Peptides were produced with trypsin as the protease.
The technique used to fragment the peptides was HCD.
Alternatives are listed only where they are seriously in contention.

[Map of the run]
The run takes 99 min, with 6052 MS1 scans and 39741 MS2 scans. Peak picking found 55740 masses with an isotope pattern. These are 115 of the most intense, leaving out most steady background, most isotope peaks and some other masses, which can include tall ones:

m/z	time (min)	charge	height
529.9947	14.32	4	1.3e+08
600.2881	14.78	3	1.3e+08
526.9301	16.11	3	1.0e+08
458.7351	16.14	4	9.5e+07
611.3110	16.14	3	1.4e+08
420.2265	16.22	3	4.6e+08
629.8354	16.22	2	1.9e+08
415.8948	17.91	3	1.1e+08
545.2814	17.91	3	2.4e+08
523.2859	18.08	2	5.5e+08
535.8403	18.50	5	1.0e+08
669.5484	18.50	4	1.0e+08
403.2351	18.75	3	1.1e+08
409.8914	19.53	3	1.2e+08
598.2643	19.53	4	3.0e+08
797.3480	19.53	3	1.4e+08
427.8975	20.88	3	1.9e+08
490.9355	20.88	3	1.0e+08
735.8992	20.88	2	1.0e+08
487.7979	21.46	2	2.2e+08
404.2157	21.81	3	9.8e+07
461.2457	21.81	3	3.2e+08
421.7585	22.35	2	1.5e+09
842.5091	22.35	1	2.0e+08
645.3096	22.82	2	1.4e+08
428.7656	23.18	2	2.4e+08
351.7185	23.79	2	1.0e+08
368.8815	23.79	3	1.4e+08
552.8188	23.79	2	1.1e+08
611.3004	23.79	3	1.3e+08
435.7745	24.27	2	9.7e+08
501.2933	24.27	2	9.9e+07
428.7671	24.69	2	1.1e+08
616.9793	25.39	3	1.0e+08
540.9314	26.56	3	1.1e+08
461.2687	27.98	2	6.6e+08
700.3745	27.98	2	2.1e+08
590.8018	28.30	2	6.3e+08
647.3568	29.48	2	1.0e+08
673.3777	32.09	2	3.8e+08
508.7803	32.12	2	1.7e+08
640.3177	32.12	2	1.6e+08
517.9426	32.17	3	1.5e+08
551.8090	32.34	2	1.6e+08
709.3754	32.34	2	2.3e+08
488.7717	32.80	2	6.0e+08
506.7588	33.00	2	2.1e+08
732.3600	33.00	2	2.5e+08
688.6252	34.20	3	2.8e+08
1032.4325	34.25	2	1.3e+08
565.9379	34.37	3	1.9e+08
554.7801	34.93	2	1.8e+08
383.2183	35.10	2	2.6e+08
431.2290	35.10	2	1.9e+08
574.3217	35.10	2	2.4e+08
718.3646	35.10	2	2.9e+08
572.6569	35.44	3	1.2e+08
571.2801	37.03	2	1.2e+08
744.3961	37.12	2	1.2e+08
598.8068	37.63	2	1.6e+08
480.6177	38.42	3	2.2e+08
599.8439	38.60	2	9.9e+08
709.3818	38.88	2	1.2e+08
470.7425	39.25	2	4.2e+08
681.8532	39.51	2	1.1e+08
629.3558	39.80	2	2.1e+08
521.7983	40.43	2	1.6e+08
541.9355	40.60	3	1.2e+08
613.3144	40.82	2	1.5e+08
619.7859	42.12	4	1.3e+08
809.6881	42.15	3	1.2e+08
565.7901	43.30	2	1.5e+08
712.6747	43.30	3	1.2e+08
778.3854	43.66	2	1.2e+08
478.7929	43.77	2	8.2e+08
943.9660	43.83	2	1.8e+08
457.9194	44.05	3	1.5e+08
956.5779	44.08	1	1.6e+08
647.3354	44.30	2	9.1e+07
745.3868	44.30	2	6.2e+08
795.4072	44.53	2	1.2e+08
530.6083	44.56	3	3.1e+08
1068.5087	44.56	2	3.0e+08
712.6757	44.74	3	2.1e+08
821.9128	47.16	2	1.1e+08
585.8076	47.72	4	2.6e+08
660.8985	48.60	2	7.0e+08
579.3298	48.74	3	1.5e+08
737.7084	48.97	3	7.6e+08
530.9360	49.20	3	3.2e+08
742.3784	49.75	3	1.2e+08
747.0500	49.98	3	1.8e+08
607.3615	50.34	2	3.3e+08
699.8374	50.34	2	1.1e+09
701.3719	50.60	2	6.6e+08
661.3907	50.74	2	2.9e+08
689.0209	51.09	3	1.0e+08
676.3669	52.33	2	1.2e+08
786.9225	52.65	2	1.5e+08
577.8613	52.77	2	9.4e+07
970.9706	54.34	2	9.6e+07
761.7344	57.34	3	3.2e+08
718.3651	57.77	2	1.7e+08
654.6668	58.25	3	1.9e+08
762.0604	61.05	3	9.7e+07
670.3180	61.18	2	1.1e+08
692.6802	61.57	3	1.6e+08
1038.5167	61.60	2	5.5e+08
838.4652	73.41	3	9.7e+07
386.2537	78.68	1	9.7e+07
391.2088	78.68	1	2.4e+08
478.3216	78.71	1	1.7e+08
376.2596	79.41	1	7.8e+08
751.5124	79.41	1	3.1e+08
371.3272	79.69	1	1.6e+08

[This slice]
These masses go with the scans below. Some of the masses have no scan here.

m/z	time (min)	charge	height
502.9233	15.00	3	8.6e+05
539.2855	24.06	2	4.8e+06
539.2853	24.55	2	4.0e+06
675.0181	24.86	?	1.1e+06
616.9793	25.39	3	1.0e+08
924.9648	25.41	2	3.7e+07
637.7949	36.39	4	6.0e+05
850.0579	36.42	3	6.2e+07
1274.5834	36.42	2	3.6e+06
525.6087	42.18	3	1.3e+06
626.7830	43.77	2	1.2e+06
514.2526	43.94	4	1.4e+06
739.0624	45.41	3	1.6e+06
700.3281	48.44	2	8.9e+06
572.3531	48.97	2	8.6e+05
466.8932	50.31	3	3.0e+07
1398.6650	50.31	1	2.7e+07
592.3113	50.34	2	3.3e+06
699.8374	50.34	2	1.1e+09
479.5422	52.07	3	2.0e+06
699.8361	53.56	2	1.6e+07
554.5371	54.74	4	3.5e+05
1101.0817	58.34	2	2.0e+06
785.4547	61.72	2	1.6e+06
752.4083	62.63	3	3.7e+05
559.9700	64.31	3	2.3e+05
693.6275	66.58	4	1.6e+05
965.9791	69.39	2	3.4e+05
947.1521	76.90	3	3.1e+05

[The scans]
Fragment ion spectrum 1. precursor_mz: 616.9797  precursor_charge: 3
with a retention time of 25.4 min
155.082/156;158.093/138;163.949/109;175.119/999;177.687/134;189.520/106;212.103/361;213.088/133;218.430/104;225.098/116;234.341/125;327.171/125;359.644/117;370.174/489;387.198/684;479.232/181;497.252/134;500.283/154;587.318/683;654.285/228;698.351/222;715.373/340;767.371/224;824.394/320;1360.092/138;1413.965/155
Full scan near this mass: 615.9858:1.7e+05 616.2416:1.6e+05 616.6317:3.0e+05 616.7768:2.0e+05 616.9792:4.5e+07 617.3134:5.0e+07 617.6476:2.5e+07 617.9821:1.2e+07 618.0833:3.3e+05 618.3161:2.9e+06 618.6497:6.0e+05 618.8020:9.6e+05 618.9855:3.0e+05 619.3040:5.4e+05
Sequence: ATQSHELGPNVQSLPDR (prob. 99%)
Ion assignments:
y1: 175.12
y3: 387.20
y5: 587.32
b4-H2O: 370.17
int. PN: 212.10
y6: 715.37
b8: 824.39
b6: 654.29
b7: 767.37
y6-NH3: 698.35
b2-H2O: 155.08
y4: 500.28
y1-NH3: 158.09
int. PD: 213.09
int. SH: 225.10

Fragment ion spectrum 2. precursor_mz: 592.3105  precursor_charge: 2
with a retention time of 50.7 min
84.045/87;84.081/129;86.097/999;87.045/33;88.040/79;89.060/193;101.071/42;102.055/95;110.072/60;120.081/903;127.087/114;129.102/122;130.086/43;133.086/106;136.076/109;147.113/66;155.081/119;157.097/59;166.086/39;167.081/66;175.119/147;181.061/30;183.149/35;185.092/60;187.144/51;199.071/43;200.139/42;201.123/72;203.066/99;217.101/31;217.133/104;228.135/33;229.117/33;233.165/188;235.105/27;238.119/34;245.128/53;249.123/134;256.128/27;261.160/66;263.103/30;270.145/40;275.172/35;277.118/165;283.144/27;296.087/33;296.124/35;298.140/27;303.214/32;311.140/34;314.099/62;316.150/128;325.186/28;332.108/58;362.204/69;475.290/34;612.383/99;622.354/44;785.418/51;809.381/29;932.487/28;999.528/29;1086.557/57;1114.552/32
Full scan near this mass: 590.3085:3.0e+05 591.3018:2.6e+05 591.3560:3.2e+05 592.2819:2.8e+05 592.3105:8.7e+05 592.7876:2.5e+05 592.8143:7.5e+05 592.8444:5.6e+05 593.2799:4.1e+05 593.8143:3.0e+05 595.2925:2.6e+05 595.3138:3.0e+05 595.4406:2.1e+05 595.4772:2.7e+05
Sequence: PGPFYFISGAK (prob. 99%)
Ion assignments:
imm L/I: 86.10
imm F: 120.08
int. FI-CO: 233.17
imm K-NH3: 84.08
y1-H2O: 129.10
b2: 155.08
a2: 127.09
imm Y: 136.08
int. PF-CO: 217.13
y2-NH3: 201.12
y4: 362.20
int. FI: 261.16
y1: 147.11
y10: 1086.56
int. PF: 245.13
y7: 785.42
y6: 622.35
y1-NH3: 130.09
y2-H2O: 200.14
y3: 275.17
int. FY: 311.14
y5: 475.29
y8: 932.49
int. FY-CO: 283.14

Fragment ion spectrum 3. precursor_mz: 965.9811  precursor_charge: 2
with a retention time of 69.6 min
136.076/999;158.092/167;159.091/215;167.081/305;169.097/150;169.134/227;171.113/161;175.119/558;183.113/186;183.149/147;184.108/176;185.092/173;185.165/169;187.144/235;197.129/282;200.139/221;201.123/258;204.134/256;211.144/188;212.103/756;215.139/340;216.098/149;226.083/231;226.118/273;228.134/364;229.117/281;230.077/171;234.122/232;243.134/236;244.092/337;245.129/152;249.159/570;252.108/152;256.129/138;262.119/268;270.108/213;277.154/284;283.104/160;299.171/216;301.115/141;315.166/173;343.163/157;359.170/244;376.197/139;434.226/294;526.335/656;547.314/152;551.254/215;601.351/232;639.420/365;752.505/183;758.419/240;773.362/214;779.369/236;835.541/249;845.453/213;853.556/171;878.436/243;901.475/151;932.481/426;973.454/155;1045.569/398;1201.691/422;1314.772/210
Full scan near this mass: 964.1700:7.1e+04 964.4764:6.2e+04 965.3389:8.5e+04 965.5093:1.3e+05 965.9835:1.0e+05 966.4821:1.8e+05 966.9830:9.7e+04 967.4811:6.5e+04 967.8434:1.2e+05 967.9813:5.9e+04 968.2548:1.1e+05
Sequence: YLENFVQASFNALTEGK (prob. 35%); else another sequence or form (prob. 65%)
Ion assignments:
imm Y: 136.08
a2: 249.16
y4: 434.23
b2: 277.15
y2: 204.13
y3-H2O: 315.17
y5: 547.31

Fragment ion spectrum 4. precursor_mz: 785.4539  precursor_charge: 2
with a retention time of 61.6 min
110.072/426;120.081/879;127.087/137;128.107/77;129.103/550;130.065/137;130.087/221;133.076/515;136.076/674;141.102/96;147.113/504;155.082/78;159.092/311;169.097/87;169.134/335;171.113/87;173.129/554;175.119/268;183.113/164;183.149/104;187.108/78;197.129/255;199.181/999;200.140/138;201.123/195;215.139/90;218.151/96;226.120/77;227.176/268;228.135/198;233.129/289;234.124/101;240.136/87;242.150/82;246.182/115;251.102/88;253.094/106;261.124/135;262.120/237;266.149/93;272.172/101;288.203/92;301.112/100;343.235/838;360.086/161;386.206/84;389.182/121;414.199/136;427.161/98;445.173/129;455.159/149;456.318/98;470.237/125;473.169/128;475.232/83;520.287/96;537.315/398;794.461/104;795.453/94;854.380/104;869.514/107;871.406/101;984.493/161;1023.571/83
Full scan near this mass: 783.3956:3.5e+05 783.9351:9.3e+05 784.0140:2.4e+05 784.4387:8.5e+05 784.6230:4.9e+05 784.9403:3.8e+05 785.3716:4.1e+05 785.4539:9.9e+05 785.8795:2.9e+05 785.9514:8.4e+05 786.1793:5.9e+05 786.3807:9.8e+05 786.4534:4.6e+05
Sequence: LIGGFNVADNIIPVK (prob. 85%); else another sequence or form (prob. 15%)
Ion assignments:
a2: 199.18
imm F: 120.08
y3: 343.24
y1-H2O: 129.10
y1: 147.11
b2: 227.18
int. GGF: 262.12
y1-NH3: 130.09
int. IGG: 228.14
int. ADNI: 414.20
y2: 246.18
y8: 869.51
int. ADN: 301.11
y4: 456.32

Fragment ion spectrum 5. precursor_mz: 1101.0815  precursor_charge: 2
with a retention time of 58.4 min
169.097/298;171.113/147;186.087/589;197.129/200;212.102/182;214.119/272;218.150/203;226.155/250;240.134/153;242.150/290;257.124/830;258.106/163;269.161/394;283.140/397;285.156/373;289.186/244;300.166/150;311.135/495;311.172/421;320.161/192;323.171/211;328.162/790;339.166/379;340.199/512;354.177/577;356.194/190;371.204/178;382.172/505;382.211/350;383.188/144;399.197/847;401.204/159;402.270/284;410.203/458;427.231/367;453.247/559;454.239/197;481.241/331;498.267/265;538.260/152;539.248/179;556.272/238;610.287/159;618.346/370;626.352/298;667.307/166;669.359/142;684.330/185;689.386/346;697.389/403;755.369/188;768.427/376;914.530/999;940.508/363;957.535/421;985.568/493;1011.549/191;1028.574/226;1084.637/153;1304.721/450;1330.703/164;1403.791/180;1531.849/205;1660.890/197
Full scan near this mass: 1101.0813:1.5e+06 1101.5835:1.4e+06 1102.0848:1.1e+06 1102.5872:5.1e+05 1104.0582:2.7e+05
Sequence: no confident match

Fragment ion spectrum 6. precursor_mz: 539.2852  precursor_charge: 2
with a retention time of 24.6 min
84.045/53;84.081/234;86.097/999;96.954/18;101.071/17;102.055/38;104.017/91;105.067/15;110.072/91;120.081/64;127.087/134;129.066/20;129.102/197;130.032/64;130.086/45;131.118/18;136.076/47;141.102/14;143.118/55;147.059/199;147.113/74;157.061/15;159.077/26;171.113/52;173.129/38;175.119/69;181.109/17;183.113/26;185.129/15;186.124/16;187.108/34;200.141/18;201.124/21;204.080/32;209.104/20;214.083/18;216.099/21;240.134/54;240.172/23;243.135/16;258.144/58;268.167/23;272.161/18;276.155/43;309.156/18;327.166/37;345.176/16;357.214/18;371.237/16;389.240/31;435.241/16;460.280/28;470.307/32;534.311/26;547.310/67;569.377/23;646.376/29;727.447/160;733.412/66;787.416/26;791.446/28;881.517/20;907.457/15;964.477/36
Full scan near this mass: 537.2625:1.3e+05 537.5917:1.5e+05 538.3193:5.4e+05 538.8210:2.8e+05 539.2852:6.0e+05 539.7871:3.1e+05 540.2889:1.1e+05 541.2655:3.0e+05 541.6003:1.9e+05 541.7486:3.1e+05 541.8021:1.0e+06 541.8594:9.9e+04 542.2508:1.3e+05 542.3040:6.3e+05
Sequence: none found

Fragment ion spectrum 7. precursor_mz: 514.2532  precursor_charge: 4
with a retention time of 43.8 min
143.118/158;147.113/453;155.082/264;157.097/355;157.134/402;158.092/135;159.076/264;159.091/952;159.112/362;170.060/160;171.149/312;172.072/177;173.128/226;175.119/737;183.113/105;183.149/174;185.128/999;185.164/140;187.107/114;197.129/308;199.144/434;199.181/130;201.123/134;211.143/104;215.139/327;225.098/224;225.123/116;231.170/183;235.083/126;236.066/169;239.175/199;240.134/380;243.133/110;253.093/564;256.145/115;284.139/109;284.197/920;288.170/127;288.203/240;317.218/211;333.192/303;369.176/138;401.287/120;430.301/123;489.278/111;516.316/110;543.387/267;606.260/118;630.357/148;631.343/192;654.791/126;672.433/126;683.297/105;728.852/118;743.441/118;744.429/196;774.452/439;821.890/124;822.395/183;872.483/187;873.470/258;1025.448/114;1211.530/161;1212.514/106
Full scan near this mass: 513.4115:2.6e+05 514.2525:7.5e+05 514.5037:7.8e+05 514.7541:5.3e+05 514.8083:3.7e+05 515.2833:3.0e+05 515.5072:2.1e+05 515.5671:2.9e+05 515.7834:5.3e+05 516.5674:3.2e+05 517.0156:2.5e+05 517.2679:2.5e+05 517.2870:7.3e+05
Sequence: ASVGPWEERPGHFGDVWK (prob. 90%)
Ion assignments:
imm W: 159.09
y1: 147.11
b3-H2O: 240.13
y2: 333.19
b2: 159.08
y13(2+)+i: 822.40
y13(2+): 821.89
y12(2+): 728.85

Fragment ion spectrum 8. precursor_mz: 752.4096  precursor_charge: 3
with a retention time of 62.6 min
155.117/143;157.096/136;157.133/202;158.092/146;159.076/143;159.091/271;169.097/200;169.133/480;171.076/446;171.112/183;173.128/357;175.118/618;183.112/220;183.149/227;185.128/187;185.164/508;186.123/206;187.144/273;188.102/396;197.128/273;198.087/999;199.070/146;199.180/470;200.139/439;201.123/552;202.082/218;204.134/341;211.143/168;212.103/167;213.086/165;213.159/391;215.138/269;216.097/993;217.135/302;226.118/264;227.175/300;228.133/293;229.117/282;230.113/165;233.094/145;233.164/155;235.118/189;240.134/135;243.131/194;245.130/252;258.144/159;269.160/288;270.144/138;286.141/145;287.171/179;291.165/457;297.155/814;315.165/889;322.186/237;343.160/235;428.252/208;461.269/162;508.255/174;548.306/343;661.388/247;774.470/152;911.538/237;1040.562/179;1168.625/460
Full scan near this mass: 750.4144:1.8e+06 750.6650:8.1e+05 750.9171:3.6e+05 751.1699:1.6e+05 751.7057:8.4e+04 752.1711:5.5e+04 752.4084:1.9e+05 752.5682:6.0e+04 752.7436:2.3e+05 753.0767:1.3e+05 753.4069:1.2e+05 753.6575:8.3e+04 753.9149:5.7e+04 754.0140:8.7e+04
Sequence: NTVIIMTSNLGAEHLLSGLSGK (prob. 99%)
Ion assignments:
b2-H2O: 198.09
b2: 216.10
b3: 315.17
b3-H2O: 297.16
y12: 1168.63
y3: 291.17
a2: 188.10
y6: 548.31
y2: 204.13
y7: 661.39
y9: 911.54
y7-H2O(2+): 322.19
b4: 428.25
y2-H2O: 186.12
a3: 287.17
y10: 1040.56
y5: 461.27
int. LSG: 258.14
y8: 774.47
b2-NH3: 199.07
int. LSG-H2O: 240.13

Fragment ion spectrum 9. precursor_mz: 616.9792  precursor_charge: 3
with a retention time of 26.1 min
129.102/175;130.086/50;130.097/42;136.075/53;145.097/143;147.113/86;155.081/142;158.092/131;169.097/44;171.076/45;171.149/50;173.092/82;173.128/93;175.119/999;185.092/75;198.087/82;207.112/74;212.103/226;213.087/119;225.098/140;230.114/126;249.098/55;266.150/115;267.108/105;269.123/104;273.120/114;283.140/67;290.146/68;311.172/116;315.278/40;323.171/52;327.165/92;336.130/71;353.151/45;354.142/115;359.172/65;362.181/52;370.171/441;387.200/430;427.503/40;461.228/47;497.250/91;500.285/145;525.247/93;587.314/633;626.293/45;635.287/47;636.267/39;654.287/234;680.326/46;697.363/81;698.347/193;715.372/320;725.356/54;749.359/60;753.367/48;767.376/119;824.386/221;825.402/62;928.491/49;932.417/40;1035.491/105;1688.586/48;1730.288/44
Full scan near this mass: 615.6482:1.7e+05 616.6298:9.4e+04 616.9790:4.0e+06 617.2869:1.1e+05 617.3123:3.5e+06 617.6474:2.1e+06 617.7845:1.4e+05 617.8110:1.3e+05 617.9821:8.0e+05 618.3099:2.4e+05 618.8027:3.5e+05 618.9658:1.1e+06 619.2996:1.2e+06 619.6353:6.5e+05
Same precursor as scan 1. Shared peaks include that scan's b6, b7, b8, y1, y3, y4, y5 and y6.
Sequence: ATQSHELGPNVQSLPDR (prob. 99%)
Ion assignments:
y1: 175.12
y5: 587.31
b4-H2O: 370.17
y3: 387.20
y6: 715.37
b6: 654.29
int. PN: 212.10
b8: 824.39
y6-NH3: 698.35
y4: 500.29
a2: 145.10
b2-H2O: 155.08
int. SH: 225.10
y1-NH3: 158.09
int. TQ: 230.11
b7: 767.38
int. PD: 213.09
int. PNV: 311.17
int. SHE: 354.14
y2-NH3: 273.12
b10: 1035.49
int. HE: 267.11
int. GPN: 269.12
b5: 525.25
a5: 497.25
b2: 173.09
y6-H2O: 697.36
int. PD-CO: 185.09
int. SHE-H2O: 336.13
y2: 290.15
b3-H2O: 283.14
b7-H2O: 749.36
int. HE-H2O: 249.10
y8: 928.49
b9(2+): 461.23
a6: 626.29
b6-H2O: 636.27

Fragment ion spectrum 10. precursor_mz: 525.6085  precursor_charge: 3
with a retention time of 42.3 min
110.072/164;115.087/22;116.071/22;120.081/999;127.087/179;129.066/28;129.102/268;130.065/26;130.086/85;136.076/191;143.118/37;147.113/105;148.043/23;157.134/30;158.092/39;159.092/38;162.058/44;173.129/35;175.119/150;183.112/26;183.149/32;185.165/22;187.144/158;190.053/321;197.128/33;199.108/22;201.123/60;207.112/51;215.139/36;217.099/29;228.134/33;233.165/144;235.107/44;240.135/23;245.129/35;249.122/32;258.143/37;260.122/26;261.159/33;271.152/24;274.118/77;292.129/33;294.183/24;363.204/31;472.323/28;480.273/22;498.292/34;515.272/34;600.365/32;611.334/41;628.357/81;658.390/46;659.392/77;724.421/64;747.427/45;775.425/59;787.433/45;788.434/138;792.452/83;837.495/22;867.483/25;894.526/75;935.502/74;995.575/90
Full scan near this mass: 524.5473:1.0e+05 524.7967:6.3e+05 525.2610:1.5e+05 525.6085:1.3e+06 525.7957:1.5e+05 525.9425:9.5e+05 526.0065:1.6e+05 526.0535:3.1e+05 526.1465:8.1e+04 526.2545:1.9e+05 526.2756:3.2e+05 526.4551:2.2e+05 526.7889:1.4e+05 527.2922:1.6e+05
Sequence: (ac)-M(ox)FSGVTGILNRGHK (prob. 90%); else (ac)-M(ox)FSGVTGLINRGHK (prob. 5%)
Mass alone cannot separate the I and L versions.
Ion assignments (top candidate):
imm F: 120.08
b1: 190.05
y1-H2O: 129.10
imm H: 110.07
y1: 147.11
y9: 995.58
y1-NH3: 130.09
int. FSG-H2O: 274.12
y8: 894.53
y6: 724.42
int. VT: 201.12
int. FS-CO: 207.11
a1: 162.06
int. FS: 235.11
y5: 611.33
int. GVT: 258.14
int. VT-CO: 173.13
y9(2+): 498.29
int. FSG: 292.13
int. LN: 228.13
int. FS-H2O: 217.10
int. VT-H2O: 183.11
int. NR: 271.15
int. GVT-H2O: 240.14

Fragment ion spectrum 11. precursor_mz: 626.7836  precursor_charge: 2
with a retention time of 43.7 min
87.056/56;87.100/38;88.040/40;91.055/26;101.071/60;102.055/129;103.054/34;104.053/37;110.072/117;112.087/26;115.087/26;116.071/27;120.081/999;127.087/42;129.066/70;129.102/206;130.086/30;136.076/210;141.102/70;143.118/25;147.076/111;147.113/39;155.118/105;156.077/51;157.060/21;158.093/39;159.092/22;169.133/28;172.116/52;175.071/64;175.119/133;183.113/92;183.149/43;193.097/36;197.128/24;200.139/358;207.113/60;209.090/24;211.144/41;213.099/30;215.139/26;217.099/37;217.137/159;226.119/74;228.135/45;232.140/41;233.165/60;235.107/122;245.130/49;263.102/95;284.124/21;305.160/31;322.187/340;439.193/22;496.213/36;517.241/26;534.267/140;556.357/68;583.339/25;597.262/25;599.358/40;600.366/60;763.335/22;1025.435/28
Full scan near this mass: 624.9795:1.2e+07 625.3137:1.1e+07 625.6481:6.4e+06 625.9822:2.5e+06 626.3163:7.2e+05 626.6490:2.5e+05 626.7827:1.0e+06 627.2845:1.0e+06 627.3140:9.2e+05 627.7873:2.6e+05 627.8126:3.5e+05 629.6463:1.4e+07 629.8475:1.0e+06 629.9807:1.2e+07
Sequence: NIFDNDPDFR (prob. 98%)
Ion assignments:
imm F: 120.08
a2: 200.14
y2: 322.19
y4: 534.27
y1: 175.12
int. FD-CO: 235.11
int. FD: 263.10
a1: 87.06
b2: 228.14
imm D: 88.04
y1-NH3: 158.09
y2-NH3: 305.16
y8: 1025.44
imm R-NH3: 112.09
y4-NH3: 517.24
y6: 763.34

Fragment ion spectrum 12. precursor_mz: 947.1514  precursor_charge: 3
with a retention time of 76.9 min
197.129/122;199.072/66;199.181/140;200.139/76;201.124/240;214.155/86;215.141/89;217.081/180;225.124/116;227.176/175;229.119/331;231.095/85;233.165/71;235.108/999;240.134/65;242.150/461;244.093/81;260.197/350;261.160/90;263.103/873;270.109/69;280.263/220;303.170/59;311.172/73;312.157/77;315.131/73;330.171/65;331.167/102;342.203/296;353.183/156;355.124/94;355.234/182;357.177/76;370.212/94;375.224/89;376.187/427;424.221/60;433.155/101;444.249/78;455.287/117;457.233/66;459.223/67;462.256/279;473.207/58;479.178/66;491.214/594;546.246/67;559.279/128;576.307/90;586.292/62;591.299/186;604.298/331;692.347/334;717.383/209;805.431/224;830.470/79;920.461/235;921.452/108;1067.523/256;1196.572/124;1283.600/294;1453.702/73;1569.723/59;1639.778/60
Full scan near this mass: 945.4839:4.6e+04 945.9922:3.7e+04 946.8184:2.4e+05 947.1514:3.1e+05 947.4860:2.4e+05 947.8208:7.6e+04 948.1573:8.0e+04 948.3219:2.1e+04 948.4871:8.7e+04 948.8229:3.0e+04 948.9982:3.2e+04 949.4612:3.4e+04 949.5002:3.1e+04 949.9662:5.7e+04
Sequence: DFLDILLQLQADGLSEFDLTESDLK with an M+1 precursor (prob. 99%)
Ion assignments:
a2: 235.11
b2: 263.10
b4: 491.21
int. LQ: 242.15
b3: 376.19
y2: 260.20
y6: 692.35
int. LD: 229.12
b5: 604.30
int. LDI: 342.20
y11: 1283.60
y4: 462.26
y9: 1067.52
int. LS: 201.12
y8: 920.46
y7: 805.43
b6: 717.38
y5: 591.30
int. LLQ: 355.23
int. SE: 217.08
int. IL: 227.18
int. IL-CO: 199.18
y10: 1196.57
int. LT-H2O: 197.13
int. LDIL: 455.29
int. TESD: 433.16
a5: 576.31
int. FL: 261.16
int. LT: 215.14
y3: 375.22
int. LQ-CO: 214.16
int. TE: 231.10
int. ADG: 244.09
b7: 830.47
y4-H2O: 444.25
int. ADGL: 357.18
y13: 1453.70
int. QAD: 315.13
int. FL-CO: 233.17
int. SE-H2O: 199.07
int. SEFD: 479.18
b5-H2O: 586.29
y15: 1639.78
b4-H2O: 473.21

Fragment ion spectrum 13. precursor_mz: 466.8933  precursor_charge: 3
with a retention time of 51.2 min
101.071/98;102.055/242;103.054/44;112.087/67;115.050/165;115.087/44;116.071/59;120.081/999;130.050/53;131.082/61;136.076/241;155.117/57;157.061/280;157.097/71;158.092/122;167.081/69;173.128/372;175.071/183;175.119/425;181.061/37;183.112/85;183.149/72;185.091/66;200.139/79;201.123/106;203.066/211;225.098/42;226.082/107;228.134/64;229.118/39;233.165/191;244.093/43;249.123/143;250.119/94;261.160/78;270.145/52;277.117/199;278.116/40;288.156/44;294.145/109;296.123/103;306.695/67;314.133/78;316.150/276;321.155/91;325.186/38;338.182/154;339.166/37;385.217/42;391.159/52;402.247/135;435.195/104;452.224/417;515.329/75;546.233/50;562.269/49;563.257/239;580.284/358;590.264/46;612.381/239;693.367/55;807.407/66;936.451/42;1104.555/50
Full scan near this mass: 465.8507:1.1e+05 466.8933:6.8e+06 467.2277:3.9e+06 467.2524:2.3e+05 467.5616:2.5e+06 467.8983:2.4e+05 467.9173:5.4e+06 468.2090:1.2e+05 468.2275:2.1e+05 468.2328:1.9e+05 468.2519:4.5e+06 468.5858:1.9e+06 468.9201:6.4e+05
Sequence: SDLFENLQNYR (prob. 99%)
Ion assignments:
imm F: 120.08
y1: 175.12
y3: 452.22
y4: 580.28
b3: 316.15
imm E: 102.06
imm Y: 136.08
y4-NH3: 563.26
b2: 203.07
int. FE: 277.12
int. LF-CO: 233.17
a2: 175.07
y2: 338.18
int. FE-CO: 249.12
y1-NH3: 158.09
int. EN-H2O: 226.08
int. DL-CO: 201.12
y3-NH3: 435.20
imm Q: 101.07
y2-NH3: 321.16
int. NL-CO: 200.14
int. LF: 261.16
imm R-NH3: 112.09
y6: 807.41
int. NL: 228.13
y5: 693.37
int. FEN: 391.16
y4-H2O: 562.27
a3: 288.16
int. EN: 244.09
y7: 936.45
int. DL: 229.12

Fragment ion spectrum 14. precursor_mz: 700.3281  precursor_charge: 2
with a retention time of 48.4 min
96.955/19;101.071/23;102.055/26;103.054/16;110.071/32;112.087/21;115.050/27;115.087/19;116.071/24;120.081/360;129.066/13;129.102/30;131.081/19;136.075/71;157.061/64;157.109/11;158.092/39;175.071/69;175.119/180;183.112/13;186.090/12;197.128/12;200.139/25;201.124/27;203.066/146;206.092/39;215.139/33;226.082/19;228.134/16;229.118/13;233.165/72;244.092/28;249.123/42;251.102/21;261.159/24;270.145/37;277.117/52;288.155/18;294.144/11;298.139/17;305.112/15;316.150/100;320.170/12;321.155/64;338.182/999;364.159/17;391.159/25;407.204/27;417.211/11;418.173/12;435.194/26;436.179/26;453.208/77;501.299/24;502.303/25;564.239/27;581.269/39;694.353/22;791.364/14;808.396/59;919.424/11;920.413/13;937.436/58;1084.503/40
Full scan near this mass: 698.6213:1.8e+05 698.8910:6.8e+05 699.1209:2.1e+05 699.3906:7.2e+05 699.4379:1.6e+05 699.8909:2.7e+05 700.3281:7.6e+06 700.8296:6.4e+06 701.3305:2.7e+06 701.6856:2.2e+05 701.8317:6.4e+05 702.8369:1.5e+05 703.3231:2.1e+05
Against scan 13, this peptide measures about 0.98 Da heavier. Shared peaks include that scan's b2, b3, y1 and y2. Moved by the same mass: scan 13's y3 to 453.21, y4 to 581.27, y5 to 694.35, y6 to 808.40, y7 to 937.44.
Sequence: SDLFENLQN(deam)YR (prob. 99%)
Ion assignments:
y2: 338.18
imm F: 120.08
y1: 175.12
b2: 203.07
b3: 316.15
y3: 453.21
int. LF-CO: 233.17
imm Y: 136.08
a2: 175.07
y2-NH3: 321.16
y6: 808.40
y7: 937.44
int. FE: 277.12
int. FE-CO: 249.12
y8: 1084.50
y4: 581.27
y1-NH3: 158.09
int. EN: 244.09
int. DL-CO: 201.12
y4-NH3: 564.24
y3-NH3: 436.18
imm E: 102.06
int. NL-CO: 200.14
int. FEN: 391.16
int. LF: 261.16
imm Q: 101.07
y5: 694.35
imm R-NH3: 112.09
int. EN-H2O: 226.08
a3: 288.16
b3-H2O: 298.14
int. NL: 228.13
y6-NH3: 791.36
int. DL: 229.12
y7-NH3: 920.41
y2-H2O: 320.17
y7-H2O: 919.42
y1-H2O: 157.11

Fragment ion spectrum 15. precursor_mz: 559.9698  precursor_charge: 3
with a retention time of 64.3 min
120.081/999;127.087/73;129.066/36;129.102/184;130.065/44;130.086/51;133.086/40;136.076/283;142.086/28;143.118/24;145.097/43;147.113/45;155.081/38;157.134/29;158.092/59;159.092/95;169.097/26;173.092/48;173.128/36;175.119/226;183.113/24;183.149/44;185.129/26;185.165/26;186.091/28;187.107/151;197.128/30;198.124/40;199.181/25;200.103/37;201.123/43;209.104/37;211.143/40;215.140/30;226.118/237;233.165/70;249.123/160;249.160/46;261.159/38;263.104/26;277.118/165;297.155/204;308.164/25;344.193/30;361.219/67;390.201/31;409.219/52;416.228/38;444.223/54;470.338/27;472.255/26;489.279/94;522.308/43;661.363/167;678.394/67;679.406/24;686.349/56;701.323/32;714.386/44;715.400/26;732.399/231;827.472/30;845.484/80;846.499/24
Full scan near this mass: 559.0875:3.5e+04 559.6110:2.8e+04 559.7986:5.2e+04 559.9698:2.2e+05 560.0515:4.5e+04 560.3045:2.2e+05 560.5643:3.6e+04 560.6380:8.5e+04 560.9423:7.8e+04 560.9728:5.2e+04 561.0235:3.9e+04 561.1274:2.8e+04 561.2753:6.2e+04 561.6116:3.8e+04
Sequence: FELPQAFIATAQSVR (prob. 99%)
Ion assignments:
imm F: 120.08
int. PQ: 226.12
y7: 732.40
y1: 175.12
int. PQA: 297.16
y6: 661.36
b2: 277.12
a2: 249.12
int. SV: 187.11
y4: 489.28
y8: 845.48
int. FI-CO: 233.17
y3: 361.22
y1-NH3: 158.09
b6: 686.35
int. PQAF: 444.22
int. AT: 173.09
int. LP-CO: 183.15
y7-H2O: 714.39
int. AT-CO: 145.10
int. LP: 211.14
int. PQ-CO: 198.12
int. AT-H2O: 155.08
int. FI: 261.16
int. QA: 200.10
b3: 390.20
y3-NH3: 344.19
y8-H2O: 827.47
int. IA-CO: 157.13
int. IA: 185.13
y4-NH3: 472.26
int. SV-H2O: 169.10

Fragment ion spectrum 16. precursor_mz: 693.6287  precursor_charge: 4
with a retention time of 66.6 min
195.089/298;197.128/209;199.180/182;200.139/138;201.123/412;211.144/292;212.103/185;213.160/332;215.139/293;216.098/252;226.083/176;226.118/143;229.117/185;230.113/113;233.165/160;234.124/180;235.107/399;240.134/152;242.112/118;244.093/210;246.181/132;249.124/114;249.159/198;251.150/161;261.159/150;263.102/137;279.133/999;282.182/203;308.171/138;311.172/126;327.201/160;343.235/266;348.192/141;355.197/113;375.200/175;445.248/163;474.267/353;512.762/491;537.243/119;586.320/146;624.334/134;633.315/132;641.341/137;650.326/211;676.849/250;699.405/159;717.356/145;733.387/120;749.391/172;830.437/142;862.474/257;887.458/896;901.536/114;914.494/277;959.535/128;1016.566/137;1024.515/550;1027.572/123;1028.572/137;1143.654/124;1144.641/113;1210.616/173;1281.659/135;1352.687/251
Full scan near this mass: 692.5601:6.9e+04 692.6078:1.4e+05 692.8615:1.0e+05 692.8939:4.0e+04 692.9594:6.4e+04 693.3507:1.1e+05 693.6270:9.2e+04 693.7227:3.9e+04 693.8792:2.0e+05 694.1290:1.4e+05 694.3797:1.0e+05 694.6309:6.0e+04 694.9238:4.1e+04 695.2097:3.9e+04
Sequence: VLENVGHLPLAYIAASVHGLQDVAER (prob. 99%)
Ion assignments:
y8: 887.46
y9: 1024.52
y9(2+): 512.76
y4: 474.27
b2: 213.16
b8: 862.47
y13: 1352.69
y13(2+): 676.85
int. PLA: 282.18
int. AAS-H2O: 212.10
y3: 375.20
y11: 1210.62
b7: 749.39
int. PLAY: 445.25
y6: 717.36
y7: 830.44
int. LAY: 348.19
int. GHL: 308.17
y12(2+): 641.34
y12: 1281.66
b9: 959.54
b11: 1143.65
y14(2+): 733.39
int. AAS: 230.11

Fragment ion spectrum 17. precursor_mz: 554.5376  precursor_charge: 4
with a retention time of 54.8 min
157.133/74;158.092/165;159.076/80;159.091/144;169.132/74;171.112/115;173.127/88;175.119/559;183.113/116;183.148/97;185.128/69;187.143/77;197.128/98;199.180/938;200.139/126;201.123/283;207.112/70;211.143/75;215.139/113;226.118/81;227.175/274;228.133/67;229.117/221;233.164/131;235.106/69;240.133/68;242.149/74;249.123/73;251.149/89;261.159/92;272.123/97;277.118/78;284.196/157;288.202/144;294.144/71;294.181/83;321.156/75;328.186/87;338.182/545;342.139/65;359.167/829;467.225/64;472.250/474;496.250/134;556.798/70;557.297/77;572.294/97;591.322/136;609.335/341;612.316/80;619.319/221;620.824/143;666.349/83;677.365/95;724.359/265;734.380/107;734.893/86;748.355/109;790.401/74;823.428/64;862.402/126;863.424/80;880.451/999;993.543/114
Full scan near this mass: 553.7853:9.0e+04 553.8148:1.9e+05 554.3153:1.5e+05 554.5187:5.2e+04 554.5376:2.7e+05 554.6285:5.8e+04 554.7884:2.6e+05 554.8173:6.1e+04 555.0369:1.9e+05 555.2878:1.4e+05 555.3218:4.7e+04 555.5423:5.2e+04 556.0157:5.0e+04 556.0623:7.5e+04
Sequence: RSDLFENLQNYRLVEYR (prob. 99%)
Ion assignments:
b3: 359.17
y1: 175.12
y2: 338.18
b4: 472.25
b5: 619.32
y1-NH3: 158.09
y9(2+): 620.82
a5: 591.32
b7: 862.40
b6: 748.36
y11(2+): 734.38
y10(2+): 677.37
y9-NH3(2+): 612.32
y8(2+)+i: 557.30
y2-NH3: 321.16
y12-NH3(2+): 790.40
y8(2+): 556.80
b3-NH3: 342.14
y3: 467.23
Apparently also in the isolation window: IIGVDLFSSR [z=2] - b2 227.18, b3 284.20, y4 496.25, y5 609.34, y6 724.36, y7 823.43, y8 880.45

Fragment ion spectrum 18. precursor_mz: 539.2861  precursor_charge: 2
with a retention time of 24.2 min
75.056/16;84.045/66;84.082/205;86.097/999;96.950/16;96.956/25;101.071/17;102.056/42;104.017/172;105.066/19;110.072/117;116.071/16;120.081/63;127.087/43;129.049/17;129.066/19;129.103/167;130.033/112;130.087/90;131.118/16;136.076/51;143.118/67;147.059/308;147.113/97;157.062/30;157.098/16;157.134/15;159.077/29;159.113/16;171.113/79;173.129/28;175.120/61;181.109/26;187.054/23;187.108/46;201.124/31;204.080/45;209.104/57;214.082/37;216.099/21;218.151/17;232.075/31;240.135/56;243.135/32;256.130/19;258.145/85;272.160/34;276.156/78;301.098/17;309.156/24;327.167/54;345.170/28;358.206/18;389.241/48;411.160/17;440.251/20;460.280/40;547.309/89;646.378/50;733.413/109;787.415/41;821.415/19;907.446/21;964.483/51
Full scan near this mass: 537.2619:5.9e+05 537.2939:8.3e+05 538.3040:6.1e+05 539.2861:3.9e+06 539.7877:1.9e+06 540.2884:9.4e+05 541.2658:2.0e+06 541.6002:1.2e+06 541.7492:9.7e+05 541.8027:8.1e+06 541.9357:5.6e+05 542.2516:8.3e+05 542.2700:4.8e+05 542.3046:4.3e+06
Sequence: unassigned

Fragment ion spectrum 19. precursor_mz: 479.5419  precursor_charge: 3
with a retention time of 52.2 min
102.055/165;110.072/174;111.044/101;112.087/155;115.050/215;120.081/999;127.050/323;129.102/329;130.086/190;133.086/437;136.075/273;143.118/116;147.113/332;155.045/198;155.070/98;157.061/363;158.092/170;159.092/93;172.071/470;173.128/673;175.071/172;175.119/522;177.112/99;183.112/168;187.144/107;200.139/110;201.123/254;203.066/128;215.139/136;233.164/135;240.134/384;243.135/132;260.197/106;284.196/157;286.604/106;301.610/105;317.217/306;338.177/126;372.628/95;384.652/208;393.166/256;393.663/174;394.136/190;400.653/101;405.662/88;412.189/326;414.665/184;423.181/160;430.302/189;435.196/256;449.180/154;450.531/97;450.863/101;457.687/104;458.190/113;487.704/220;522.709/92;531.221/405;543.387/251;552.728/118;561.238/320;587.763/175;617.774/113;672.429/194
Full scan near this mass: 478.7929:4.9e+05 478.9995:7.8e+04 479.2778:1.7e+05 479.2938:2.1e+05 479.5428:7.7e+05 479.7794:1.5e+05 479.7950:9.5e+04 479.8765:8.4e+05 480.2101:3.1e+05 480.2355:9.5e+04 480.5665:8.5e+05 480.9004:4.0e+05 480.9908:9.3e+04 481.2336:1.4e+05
Compared with scan 13, the neutral mass is about 37.95 Da heavier. The peaks in common include that scan's b2, y1 and y2.
Sequence: SDLFENLQNYR, carrying a calcium ion in place of two protons (+37.947 Da) at an undetermined site (prob. 90%)
Ion assignments:
imm F: 120.08
y1: 175.12
y9(3+): 412.19
y8(2+): 561.24
imm Y: 136.08
y3-NH3: 435.20
y7(2+): 487.70
a2: 175.07
y1-NH3: 158.09
imm R-NH3: 112.09
b2: 203.07
y2: 338.18
y8-NH3(2+): 552.73
y9(2+): 617.77
y10(3+)+i: 450.86
y10(3+): 450.53

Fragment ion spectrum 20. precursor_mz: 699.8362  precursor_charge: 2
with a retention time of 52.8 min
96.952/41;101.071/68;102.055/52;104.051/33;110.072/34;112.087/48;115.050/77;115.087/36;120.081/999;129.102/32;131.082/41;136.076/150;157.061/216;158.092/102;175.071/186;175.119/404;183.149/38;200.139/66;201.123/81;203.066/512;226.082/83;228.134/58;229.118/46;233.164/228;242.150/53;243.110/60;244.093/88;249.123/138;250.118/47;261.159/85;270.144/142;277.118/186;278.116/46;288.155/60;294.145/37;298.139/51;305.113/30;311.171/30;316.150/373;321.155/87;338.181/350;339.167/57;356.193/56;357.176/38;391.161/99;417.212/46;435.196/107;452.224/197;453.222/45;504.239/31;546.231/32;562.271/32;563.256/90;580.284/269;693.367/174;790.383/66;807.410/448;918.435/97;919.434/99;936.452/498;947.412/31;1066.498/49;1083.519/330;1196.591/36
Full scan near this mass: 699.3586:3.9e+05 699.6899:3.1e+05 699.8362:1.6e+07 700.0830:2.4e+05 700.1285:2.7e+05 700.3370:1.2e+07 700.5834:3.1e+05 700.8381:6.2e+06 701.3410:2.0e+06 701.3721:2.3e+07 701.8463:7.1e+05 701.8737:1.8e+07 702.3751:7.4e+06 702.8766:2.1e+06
The same neutral mass as scan 13, at another charge, but 2 min later. Recurring here: scan 13's b3, y1, y2, y3, y4, y5, y6 and y7.
Sequence: SDLFENLQNYR (prob. 99%)
Ion assignments:
imm F: 120.08
b2: 203.07
y7: 936.45
y6: 807.41
y1: 175.12
b3: 316.15
y2: 338.18
y8: 1083.52
y4: 580.28
int. LF-CO: 233.16
y3: 452.22
int. FE: 277.12
a2: 175.07
y5: 693.37
imm Y: 136.08
int. FE-CO: 249.12
y3-NH3: 435.20
y1-NH3: 158.09
int. FEN: 391.16
y7-NH3: 919.43
y7-H2O: 918.44
y4-NH3: 563.26
int. EN: 244.09
y2-NH3: 321.16
int. LF: 261.16
int. EN-H2O: 226.08
int. DL-CO: 201.12
imm Q: 101.07
int. NL-CO: 200.14
y6-NH3: 790.38
int. QN: 243.11
a3: 288.16
int. NL: 228.13
int. ENL-H2O: 339.17
int. NLQ: 356.19
int. LQ: 242.15
imm E: 102.06
b3-H2O: 298.14
y8-NH3: 1066.50
imm R-NH3: 112.09
int. DL: 229.12
int. ENL: 357.18
y4-H2O: 562.27

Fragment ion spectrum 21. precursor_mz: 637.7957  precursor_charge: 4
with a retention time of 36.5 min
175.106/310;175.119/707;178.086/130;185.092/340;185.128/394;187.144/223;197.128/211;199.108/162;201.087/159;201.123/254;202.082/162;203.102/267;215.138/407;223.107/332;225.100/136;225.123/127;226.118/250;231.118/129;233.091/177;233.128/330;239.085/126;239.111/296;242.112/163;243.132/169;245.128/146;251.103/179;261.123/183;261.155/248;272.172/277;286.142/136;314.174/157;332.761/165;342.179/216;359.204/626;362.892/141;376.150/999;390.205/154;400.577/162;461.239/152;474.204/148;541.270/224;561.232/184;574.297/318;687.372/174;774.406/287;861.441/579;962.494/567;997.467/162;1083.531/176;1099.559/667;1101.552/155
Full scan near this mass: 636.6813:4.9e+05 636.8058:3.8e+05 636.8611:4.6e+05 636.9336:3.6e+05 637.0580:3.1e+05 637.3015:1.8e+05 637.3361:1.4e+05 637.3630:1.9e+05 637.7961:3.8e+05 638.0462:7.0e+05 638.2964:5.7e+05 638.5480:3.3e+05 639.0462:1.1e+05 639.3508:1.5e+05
Sequence: TTGSYSYGGSPYDIHTSSLSQPSR (prob. 90%)
Ion assignments:
int. PYD: 376.15
y1: 175.12
y10: 1099.56
y3: 359.20
y8: 861.44
y9: 962.49
b2-H2O: 185.09
int. SY-CO: 223.11
int. PY-CO: 233.13
y5: 574.30
a2: 175.11
int. HT: 239.11
y7: 774.41
b2: 203.10
int. SL: 201.12
int. QP: 226.12
y10-H2O(2+): 541.27
y3-NH3: 342.18
int. PY: 261.12
int. SY: 251.10
int. SY-H2O: 233.09
y6: 687.37
b3-H2O: 242.11
int. GGS: 202.08
y2-NH3: 245.13

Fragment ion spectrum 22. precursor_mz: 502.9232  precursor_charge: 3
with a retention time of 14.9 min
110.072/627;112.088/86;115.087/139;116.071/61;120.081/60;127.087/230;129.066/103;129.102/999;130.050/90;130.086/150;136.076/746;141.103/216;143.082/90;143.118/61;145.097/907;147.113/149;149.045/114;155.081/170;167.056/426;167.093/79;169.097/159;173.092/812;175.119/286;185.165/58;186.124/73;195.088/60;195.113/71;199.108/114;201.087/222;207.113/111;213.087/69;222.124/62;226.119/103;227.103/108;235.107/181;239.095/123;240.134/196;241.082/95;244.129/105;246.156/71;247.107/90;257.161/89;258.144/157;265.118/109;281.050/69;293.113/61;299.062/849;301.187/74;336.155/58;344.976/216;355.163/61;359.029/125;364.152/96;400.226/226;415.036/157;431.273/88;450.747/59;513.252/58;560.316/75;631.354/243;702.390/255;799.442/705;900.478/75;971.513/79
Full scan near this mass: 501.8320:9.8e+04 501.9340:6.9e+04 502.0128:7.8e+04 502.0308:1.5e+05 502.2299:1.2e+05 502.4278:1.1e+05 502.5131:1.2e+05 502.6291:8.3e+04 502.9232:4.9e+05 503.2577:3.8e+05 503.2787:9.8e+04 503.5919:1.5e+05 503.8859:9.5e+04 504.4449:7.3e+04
Sequence: TAAEYATPAAEK(cam)AR (prob. 90%)
Ion assignments:
a2: 145.10
b2: 173.09
imm Y: 136.08
y7: 799.44
y1: 175.12
y6: 702.39
y5: 631.35
y7(2+): 400.23
int. AE: 201.09
int. PA-CO: 141.10
int. PAA: 240.13
int. YA: 235.11
b2-H2O: 155.08
int. PA: 169.10
int. AA-CO: 115.09
int. TP: 199.11
int. YA-CO: 207.11
int. EY-CO: 265.12
b3: 244.13
b3-H2O: 226.12
int. AEY: 364.15
int. AA: 143.08
int. K(cam)A: 257.16
y3: 431.27
imm R-NH3: 112.09
y4: 560.32
y2: 246.16
int. EY: 293.11
b4-H2O: 355.16
y8(2+): 450.75
int. YAT: 336.16

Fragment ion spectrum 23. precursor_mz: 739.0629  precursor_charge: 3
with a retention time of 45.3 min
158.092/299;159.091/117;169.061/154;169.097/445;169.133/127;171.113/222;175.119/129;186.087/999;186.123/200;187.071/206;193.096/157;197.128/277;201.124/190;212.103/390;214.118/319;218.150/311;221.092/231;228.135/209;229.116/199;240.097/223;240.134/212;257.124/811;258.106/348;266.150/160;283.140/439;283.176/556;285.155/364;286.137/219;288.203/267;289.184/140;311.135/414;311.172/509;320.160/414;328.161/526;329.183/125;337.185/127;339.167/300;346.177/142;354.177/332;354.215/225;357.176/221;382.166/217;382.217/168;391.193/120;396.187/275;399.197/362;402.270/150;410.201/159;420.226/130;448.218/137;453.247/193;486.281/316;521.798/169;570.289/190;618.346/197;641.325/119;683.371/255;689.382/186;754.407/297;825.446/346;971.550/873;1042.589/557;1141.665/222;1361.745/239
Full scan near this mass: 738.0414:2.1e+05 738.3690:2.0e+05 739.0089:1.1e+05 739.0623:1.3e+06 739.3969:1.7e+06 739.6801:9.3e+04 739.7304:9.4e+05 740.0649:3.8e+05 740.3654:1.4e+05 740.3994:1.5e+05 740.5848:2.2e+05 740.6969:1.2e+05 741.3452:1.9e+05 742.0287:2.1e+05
Sequence: AAANAVEGAVGYVAPK(cam)ASELAAK (prob. 75%); else another sequence or form (prob. 25%)
Ion assignments:
y9: 971.55
int. AAN: 257.12
y10: 1042.59
b4: 328.16
b4-NH3: 311.14
int. VGY: 320.16
int. NAV: 285.16
b5: 399.20
int. EGA: 258.11
b3: 214.12
y9(2+): 486.28
y2: 218.15
int. PK(cam)ASEL: 683.37
y13: 1361.75
int. APK(cam): 354.22
int. EGA-H2O: 240.10
y11: 1141.67
int. AVEG: 357.18
int. GAV: 228.14
a3: 186.12
y6: 618.35
y2-NH3: 201.12
int. PK(cam)ASE: 570.29
y7: 689.38
y10(2+): 521.80
y4: 402.27
y3: 289.18

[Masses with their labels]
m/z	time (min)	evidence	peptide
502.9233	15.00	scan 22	TAAEYATPAAEK(cam)AR
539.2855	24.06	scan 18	unlabelled
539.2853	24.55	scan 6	unlabelled
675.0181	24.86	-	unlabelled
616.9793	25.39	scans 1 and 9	ATQSHELGPNVQSLPDR
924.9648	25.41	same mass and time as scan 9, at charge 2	ATQSHELGPNVQSLPDR
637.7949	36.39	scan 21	TTGSYSYGGSPYDIHTSSLSQPSR
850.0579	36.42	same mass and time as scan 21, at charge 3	TTGSYSYGGSPYDIHTSSLSQPSR
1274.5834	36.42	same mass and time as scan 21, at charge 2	TTGSYSYGGSPYDIHTSSLSQPSR
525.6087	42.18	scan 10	(ac)-M(ox)FSGVTGILNRGHK
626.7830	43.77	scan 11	NIFDNDPDFR
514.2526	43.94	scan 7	ASVGPWEERPGHFGDVWK
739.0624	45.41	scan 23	AAANAVEGAVGYVAPK(cam)ASELAAK (uncertain)
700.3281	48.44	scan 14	SDLFENLQN(deam)YR
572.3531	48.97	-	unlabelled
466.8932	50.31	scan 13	SDLFENLQNYR
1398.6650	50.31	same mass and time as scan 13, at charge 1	SDLFENLQNYR
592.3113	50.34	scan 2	PGPFYFISGAK
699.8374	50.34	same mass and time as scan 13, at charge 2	SDLFENLQNYR
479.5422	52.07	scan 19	SDLFENLQNYR with a calcium ion in place of two protons (+37.947 Da) (unlocalised)
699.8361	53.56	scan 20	SDLFENLQNYR
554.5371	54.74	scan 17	RSDLFENLQNYRLVEYR
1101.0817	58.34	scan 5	unlabelled
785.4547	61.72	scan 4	LIGGFNVADNIIPVK
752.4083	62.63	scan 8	NTVIIMTSNLGAEHLLSGLSGK
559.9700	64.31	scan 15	FELPQAFIATAQSVR
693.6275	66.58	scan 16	VLENVGHLPLAYIAASVHGLQDVAER
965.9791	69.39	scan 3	YLENFVQASFNALTEGK (only a guess)
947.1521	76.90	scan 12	DFLDILLQLQADGLSEFDLTESDLK with an M+1 precursor